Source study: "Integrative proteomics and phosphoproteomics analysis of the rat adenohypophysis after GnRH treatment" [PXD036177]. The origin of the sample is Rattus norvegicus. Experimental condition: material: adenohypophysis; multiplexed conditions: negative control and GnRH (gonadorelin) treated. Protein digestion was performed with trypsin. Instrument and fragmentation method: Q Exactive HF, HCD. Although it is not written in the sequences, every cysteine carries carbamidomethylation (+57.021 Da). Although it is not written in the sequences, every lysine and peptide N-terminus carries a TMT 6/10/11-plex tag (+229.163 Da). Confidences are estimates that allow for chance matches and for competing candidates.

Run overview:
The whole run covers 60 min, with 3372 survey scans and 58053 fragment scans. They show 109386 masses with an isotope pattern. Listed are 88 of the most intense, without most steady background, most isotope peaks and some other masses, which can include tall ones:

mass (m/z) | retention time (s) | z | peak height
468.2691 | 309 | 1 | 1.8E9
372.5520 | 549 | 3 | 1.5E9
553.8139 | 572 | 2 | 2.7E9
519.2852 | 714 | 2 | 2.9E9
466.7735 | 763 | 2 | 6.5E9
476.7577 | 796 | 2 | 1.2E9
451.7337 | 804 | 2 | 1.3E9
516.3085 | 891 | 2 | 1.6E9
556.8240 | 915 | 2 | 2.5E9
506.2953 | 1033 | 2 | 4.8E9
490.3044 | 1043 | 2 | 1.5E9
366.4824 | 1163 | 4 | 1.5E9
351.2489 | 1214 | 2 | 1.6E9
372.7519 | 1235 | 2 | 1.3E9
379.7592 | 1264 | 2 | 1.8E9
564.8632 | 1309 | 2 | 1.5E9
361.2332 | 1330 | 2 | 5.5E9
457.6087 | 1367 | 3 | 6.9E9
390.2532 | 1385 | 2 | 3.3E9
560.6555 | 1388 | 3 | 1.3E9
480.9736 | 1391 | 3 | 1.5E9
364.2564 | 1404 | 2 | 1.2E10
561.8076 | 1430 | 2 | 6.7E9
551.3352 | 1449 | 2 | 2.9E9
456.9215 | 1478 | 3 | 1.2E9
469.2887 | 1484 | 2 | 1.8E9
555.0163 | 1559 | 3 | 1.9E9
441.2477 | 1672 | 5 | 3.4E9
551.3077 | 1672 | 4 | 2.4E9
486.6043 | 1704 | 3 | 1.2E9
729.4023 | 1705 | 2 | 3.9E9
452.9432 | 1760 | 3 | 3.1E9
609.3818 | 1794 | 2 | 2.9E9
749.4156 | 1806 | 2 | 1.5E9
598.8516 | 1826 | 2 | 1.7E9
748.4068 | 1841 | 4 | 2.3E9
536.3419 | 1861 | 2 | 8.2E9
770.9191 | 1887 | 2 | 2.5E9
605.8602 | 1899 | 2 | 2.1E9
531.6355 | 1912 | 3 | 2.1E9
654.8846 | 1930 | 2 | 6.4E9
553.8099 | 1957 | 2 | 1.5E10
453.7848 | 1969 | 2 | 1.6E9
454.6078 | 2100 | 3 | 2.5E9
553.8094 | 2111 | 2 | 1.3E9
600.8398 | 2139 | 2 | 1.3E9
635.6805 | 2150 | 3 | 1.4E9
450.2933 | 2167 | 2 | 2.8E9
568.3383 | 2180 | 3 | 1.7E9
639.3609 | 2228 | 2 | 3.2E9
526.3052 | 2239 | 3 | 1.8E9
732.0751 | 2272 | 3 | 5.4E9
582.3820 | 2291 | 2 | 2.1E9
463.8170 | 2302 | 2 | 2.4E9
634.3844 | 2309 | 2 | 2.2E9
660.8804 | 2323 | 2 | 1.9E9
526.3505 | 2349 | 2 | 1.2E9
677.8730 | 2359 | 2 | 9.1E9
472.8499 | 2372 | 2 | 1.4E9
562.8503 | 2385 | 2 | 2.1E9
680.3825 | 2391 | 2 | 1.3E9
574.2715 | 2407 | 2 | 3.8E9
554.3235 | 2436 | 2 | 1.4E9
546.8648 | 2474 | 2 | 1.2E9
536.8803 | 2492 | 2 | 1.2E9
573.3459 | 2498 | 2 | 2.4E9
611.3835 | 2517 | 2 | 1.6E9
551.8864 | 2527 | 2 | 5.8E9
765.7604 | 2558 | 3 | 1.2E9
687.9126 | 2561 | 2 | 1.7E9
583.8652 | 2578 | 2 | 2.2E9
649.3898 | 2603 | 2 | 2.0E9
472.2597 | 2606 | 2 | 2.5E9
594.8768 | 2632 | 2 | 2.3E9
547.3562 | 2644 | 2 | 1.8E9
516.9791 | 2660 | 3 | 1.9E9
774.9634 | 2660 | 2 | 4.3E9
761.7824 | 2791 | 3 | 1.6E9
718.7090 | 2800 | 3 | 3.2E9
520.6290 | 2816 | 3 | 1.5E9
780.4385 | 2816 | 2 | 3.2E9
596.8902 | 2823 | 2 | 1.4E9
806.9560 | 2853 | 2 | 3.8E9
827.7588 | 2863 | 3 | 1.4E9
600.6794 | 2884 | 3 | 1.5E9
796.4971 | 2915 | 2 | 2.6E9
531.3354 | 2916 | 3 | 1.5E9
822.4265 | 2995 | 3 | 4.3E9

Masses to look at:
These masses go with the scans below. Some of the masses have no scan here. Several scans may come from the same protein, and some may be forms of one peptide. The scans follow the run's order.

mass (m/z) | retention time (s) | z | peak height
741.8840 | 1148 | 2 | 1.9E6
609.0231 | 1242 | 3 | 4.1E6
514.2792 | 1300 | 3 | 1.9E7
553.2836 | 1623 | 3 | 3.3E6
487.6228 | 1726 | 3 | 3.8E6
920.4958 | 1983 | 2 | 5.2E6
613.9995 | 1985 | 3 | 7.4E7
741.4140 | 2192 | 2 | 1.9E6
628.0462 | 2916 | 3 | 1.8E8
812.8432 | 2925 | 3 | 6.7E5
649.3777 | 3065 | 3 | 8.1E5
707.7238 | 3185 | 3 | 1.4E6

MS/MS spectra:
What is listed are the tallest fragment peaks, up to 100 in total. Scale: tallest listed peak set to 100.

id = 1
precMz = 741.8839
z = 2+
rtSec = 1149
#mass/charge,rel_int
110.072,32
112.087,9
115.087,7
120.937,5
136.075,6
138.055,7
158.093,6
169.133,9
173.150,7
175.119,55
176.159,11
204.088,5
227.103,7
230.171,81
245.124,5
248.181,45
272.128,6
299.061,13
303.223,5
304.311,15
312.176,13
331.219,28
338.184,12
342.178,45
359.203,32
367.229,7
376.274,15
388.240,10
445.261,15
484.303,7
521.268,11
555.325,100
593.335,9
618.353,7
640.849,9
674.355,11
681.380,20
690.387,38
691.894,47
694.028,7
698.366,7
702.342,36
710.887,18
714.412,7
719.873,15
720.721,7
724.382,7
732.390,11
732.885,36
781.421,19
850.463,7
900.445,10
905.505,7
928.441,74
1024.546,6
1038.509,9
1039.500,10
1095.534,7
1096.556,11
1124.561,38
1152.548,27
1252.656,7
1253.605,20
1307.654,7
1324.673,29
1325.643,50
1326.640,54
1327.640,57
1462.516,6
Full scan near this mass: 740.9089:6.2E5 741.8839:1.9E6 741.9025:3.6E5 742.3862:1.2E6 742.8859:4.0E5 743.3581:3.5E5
Best match: TGGPCPEPVPSR [99%]
Fragment ions: y1 175.119, y3 359.203, y5 555.325, y7 781.421, y9 1038.509, y10 1095.534, y11 1152.548, b1 331.219, b2 388.240, b3 445.261, b5 702.342, b7 928.441, b9 1124.561, y1-NH3 158.093, y2-NH3 245.124, y3-NH3 342.178, a1 303.223, a7 900.445, parent-H2O++ 732.885, immonium R-NH3 112.087, cleaved tag 230.171

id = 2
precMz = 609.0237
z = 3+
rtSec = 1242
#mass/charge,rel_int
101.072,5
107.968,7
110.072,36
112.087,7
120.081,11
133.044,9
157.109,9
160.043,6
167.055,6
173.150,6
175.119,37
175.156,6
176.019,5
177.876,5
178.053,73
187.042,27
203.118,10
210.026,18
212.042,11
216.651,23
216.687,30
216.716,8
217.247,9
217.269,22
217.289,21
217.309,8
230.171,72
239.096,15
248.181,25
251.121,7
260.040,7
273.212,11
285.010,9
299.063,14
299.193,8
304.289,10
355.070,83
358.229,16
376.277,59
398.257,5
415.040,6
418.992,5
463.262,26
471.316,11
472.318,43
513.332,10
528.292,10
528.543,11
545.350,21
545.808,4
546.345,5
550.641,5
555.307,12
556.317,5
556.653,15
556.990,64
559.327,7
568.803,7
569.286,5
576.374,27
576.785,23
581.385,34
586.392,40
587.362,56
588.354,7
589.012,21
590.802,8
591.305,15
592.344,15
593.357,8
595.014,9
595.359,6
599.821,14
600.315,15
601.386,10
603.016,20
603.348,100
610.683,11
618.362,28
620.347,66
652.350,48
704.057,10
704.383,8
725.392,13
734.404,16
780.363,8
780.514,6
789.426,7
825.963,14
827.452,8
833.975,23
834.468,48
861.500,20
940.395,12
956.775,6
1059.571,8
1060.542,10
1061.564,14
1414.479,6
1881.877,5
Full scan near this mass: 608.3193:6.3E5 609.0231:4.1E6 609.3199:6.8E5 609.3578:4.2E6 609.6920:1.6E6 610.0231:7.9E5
Best match: no peptide assigned

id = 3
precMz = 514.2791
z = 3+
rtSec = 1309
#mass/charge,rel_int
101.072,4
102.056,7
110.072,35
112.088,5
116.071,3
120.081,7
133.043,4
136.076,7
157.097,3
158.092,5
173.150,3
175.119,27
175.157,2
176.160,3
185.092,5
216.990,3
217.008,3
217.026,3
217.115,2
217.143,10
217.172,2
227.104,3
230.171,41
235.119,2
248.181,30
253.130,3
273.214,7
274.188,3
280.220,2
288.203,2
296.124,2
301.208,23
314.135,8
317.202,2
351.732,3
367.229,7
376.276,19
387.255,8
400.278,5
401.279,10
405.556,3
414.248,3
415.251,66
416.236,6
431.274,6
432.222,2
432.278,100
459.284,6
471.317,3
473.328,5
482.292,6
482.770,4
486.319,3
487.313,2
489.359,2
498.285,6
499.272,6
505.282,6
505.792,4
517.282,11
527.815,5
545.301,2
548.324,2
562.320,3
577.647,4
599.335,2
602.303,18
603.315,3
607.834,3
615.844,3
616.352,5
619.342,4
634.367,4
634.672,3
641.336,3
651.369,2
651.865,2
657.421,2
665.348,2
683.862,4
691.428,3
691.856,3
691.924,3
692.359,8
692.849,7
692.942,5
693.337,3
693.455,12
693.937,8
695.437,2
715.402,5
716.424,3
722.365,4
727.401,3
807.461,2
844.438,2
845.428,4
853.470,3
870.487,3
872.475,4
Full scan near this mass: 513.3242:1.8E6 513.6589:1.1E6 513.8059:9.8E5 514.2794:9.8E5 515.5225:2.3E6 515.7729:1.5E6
Best match: unassigned

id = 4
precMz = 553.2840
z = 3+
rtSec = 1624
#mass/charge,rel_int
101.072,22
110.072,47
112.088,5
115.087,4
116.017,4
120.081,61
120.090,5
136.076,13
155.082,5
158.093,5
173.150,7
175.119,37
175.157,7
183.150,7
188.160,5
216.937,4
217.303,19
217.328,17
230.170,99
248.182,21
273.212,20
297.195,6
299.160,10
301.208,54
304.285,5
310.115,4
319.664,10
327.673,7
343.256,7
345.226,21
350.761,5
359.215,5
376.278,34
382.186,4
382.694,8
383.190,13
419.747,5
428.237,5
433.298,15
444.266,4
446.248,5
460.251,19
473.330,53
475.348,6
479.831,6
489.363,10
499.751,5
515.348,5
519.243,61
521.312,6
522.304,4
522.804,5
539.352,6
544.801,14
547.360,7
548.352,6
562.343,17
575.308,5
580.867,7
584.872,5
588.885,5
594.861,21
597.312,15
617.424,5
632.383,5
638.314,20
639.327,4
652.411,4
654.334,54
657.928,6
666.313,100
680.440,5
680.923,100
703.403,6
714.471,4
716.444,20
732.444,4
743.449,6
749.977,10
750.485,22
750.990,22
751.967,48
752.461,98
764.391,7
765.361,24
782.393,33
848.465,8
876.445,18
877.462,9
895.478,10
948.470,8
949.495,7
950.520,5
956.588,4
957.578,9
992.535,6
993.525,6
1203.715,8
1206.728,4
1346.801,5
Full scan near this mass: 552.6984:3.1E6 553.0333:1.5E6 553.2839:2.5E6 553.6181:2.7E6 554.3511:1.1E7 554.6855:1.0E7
Best match: ECFPLQGHDVAR [99%]
Fragment ions: y1 175.119, y3 345.226, y4 460.251, y5 597.312, y5++ 299.160, y6 654.334, y6++ 327.673, y7 782.393, y8 895.478, y9 992.535, b1 359.215, b2 519.243, b3 666.313, b5 876.445, y1-NH3 158.093, y7-H2O 764.391, y7-NH3 765.361, y7-H2O++ 382.694, y7-NH3++ 383.190, y8-H2O 877.462, a3 638.314, GHD internal 310.115, immonium Q 101.072, immonium H 110.072, immonium R-NH3 112.088, immonium F 120.081, cleaved tag 230.170

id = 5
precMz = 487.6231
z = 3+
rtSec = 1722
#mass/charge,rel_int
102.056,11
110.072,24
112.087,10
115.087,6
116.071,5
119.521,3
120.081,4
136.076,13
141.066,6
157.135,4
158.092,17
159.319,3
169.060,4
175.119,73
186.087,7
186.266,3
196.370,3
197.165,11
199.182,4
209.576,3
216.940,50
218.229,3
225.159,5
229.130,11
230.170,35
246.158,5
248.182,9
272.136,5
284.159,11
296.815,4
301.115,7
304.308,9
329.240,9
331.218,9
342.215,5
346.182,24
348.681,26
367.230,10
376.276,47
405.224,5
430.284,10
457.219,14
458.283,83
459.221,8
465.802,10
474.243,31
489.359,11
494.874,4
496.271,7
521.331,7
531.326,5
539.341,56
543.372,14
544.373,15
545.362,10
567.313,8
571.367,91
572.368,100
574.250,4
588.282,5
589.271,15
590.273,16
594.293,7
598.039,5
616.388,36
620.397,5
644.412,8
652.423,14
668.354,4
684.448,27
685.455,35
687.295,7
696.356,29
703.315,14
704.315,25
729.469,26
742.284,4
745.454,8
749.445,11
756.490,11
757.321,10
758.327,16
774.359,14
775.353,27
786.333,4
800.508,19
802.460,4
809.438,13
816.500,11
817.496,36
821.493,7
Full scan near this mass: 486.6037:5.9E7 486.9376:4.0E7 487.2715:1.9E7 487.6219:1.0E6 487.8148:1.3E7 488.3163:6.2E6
Best match: HEAELLYK [99%]
Fragment ions: y1 376.276, y2 539.341, y3 652.423, b1 367.230, b2 496.271, b3 567.313, b3++ 284.159, b4 696.356, b4++ 348.681, b5 809.438, b5++ 405.224, y2-H2O 521.331, a4 668.354, immonium E 102.056, immonium H 110.072, immonium Y 136.076, cleaved tag 230.170
Likely interfering peptide: VEIIANDQGNR (3+, m/z 486.60): y1 175.119, y3 346.182, b2 458.283, y4 474.243, b3 571.367, y5 589.271, b4 684.448, y6 703.315

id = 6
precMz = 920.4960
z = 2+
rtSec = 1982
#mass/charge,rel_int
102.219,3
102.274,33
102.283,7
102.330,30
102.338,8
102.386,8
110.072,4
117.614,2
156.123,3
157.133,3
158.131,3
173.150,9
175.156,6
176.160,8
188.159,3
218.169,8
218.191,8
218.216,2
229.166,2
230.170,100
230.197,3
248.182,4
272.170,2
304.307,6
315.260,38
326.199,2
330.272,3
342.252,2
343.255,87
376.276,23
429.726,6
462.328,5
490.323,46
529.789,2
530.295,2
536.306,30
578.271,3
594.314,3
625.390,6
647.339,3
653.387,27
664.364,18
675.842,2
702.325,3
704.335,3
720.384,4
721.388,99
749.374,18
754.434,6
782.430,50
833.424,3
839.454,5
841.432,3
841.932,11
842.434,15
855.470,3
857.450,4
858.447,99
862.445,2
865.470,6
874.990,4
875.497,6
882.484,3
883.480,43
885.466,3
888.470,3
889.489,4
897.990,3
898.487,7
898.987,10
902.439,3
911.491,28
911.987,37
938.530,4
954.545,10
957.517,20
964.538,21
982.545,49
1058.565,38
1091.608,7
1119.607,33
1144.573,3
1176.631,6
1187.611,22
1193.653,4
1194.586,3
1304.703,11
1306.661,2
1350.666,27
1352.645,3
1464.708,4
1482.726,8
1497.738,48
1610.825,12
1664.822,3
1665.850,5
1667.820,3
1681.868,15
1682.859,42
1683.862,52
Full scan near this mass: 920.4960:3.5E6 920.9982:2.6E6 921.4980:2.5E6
Best match: IFYETVHGQCK [99%]
Fragment ions: y1 376.276, y2 536.306, y3 664.364, y4 721.388, y5 858.447, y5++ 429.726, y6 957.517, y7 1058.565, y7++ 529.789, y8 1187.611, y8++ 594.314, y9 1350.666, y9++ 675.842, y10 1497.738, y10++ 749.374, b1 343.255, b2 490.323, b3 653.387, b4 782.430, b5 883.480, b6 982.545, b7 1119.607, b8 1176.631, b10 1464.708, y3-NH3 647.339, b5-H2O 865.470, b6-H2O 964.538, a1 315.260, a2 462.328, a3 625.390, a4 754.434, a6 954.545, a7 1091.608, parent-H2O++ 911.491, parent-NH3++ 911.987, immonium H 110.072, cleaved tag 230.170, y7++ isotope 530.295

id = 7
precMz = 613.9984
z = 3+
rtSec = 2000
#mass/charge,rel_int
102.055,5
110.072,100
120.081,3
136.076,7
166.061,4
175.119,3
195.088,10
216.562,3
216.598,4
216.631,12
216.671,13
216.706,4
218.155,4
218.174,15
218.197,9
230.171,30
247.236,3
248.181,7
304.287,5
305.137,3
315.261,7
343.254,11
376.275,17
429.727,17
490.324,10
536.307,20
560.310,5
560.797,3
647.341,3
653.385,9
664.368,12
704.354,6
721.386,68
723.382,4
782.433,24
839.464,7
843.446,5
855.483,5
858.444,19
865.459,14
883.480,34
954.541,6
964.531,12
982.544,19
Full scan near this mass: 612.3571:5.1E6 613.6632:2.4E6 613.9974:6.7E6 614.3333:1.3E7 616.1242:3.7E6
The same neutral mass as scan 6, at another charge and at about the same time. Shared peaks include scan 6's b5, b6, y1, y2, y3, y4, y5 and y5++.
Best match: IFYETVHGQCK [99%]
Fragment ions: y1 376.275, y2 536.307, y3 664.368, y4 721.386, y5 858.444, y5++ 429.727, b1 343.254, b2 490.324, b3 653.385, b4 782.433, b5 883.480, b6 982.544, b7++ 560.310, y3-NH3 647.341, y4-NH3 704.354, b5-H2O 865.459, b6-H2O 964.531, a1 315.261, a5 855.483, HG internal 195.088, immonium E 102.055, immonium H 110.072, immonium F 120.081, immonium Y 136.076, cleaved tag 230.171

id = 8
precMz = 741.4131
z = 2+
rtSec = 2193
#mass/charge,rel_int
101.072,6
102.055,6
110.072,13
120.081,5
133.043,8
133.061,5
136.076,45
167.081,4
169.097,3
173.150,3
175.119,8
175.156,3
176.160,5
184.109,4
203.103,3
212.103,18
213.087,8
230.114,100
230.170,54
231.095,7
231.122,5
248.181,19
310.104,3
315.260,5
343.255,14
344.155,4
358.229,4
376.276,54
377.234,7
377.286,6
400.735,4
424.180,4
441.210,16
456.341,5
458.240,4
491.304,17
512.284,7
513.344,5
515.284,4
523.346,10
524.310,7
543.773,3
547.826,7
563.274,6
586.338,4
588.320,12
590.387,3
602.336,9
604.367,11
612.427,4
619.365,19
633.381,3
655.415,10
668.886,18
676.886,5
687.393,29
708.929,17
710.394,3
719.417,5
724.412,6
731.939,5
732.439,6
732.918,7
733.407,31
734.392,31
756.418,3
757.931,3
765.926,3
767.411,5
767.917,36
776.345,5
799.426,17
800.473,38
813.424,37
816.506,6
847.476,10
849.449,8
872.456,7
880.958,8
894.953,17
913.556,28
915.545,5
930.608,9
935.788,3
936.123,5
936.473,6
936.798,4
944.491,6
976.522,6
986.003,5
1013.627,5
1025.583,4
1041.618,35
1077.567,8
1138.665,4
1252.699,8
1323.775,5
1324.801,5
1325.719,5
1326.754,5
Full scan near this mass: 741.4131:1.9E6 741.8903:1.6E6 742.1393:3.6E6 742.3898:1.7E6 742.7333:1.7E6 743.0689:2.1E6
Best match: QTEVLLQPNPN [99%]
Fragment ions: y1 133.061, y2 230.114, y3 344.155, y4 441.210, b1 358.229, b3 588.320, b4 687.393, b5 800.473, b6 913.556, b7 1041.618, b8 1138.665, y2-H2O 212.103, y2-NH3 213.087, y4-NH3 424.180, a7 1013.627, immonium Q 101.072, immonium E 102.055, cleaved tag 230.170

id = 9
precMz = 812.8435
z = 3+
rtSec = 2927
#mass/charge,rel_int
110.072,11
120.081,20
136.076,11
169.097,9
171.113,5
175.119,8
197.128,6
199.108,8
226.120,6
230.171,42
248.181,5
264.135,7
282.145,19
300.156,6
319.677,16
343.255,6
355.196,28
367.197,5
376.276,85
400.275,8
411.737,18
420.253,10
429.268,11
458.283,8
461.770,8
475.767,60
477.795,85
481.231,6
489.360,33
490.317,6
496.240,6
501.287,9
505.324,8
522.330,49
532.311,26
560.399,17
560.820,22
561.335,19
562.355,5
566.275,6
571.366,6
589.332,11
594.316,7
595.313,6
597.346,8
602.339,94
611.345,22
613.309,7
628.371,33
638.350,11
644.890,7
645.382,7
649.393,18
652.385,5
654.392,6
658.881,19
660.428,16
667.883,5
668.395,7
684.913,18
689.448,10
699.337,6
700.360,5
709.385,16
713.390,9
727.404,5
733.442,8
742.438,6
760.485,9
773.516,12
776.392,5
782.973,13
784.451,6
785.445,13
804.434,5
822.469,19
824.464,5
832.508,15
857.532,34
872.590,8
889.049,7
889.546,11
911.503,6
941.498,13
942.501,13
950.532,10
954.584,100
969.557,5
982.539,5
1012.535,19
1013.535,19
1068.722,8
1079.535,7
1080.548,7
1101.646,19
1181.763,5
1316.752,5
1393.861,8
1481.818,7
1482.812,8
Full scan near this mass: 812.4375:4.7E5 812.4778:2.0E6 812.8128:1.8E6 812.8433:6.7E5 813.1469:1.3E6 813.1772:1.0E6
Best match: LLDKDPDLPVVIVANK [99%]
Fragment ions: y1 376.276, y2 490.317, y4 660.428, y5 773.516, y11 1393.861, b1 343.255, b3 571.366, b5++ 522.330, b7++ 628.371, b8++ 684.913, b9++ 733.442, b10++ 782.973, b11++ 832.508, b12++ 889.049, cleaved tag 230.171, b12++ isotope 889.546

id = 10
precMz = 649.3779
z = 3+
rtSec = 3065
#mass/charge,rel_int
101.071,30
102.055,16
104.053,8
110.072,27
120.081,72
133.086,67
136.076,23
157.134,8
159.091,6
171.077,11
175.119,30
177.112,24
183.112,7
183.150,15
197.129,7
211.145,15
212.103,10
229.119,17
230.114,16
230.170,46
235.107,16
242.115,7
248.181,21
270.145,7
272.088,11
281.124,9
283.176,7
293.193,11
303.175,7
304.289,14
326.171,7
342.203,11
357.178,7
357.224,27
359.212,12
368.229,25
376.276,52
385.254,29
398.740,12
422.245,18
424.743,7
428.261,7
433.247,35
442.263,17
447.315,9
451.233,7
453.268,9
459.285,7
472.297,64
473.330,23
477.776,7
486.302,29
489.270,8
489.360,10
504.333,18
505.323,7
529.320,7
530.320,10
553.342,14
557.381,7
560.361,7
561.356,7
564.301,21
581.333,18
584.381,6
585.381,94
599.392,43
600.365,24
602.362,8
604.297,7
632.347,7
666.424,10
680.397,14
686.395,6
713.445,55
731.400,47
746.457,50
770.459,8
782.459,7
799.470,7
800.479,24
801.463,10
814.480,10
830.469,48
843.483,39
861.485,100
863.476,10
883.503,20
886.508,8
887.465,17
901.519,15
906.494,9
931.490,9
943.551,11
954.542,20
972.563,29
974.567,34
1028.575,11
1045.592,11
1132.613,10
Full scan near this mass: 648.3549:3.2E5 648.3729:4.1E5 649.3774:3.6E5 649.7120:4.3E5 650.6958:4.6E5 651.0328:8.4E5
Best match: ELIQTSALN(deam)FLTPLR [99%]
Fragment ions: y1 175.119, y3 385.254, y4 486.302, y5 599.392, y6 746.457, y7 861.485, y8 974.567, y9 1045.592, b1 359.212, b2 472.297, b3 585.381, b4 713.445, b5 814.480, b6 901.519, b7 972.563, y3-NH3 368.229, y7-H2O 843.483, y7-H2O++ 422.245, y9-NH3 1028.575, b6-H2O 883.503, b7-H2O 954.542, a3 557.381, PL-CO internal 183.150, PL internal 211.145, QT-H2O internal 212.103, LN(deam) internal 229.119, QT internal 230.114, LN(deam)FL internal 489.270, immonium Q 101.071, immonium E 102.055, immonium F 120.081, cleaved tag 230.170

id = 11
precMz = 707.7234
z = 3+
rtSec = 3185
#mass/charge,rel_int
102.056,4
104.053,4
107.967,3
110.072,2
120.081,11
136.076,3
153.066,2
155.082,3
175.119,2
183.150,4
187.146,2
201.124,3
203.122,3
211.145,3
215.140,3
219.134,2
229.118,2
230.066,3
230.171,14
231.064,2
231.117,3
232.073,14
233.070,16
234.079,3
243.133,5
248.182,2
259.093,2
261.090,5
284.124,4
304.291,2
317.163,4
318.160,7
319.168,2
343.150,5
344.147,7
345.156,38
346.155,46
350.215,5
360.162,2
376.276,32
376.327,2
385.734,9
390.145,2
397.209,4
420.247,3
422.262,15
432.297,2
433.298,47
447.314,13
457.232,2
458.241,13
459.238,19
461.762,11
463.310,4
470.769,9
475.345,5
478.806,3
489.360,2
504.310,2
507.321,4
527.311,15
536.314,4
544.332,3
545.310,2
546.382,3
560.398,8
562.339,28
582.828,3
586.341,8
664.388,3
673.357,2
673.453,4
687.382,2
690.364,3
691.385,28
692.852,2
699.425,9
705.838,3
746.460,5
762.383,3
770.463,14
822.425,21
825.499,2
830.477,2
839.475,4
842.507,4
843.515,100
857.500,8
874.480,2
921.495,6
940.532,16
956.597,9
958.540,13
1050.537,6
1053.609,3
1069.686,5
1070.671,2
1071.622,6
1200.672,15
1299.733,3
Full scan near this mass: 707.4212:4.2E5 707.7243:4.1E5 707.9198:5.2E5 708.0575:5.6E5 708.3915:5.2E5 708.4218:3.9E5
Best match: LQDLASTIEVMEEGK [99%]
Fragment ions: y1 376.276, y2 433.298, y3 562.339, y4 691.385, y5 822.425, y6 921.495, y7 1050.537, b3 586.341, b4 699.425, b5 770.463, b6 857.500, b7 958.540, b8 1071.622, b9 1200.672, b10 1299.733, y3-H2O 544.332, y3-NH3 545.310, b7-H2O 940.532, b8-H2O 1053.609, EVM internal 360.162, immonium E 102.056, immonium M 104.053, cleaved tag 230.171

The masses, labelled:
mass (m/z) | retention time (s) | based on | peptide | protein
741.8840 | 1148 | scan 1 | TGGPCPEPVPSR | Tacc1
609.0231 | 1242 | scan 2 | no label | -
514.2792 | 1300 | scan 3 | no label | -
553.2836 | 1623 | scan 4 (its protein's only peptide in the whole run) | ECFPLQGHDVAR | Mtg1 (rests on one peptide)
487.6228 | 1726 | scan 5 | HEAELLYK | Ep400
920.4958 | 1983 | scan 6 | IFYETVHGQCK | Fetub
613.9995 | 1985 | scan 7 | IFYETVHGQCK | Fetub
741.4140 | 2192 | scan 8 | QTEVLLQPNPN | Sh3glb1
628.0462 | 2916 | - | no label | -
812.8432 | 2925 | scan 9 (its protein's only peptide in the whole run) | LLDKDPDLPVVIVANK | Arl10 (rests on one peptide)
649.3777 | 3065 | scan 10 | ELIQTSALN(deam)FLTPLR | Sh3glb1
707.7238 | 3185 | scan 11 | LQDLASTIEVMEEGK | Myh11

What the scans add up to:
- Scans 8 and 10: 2 peptides of Endophilin-B1 (Sh3glb1, Q6AYE2). These scans cover residues 62-72 and 134-148 of its 365 residues.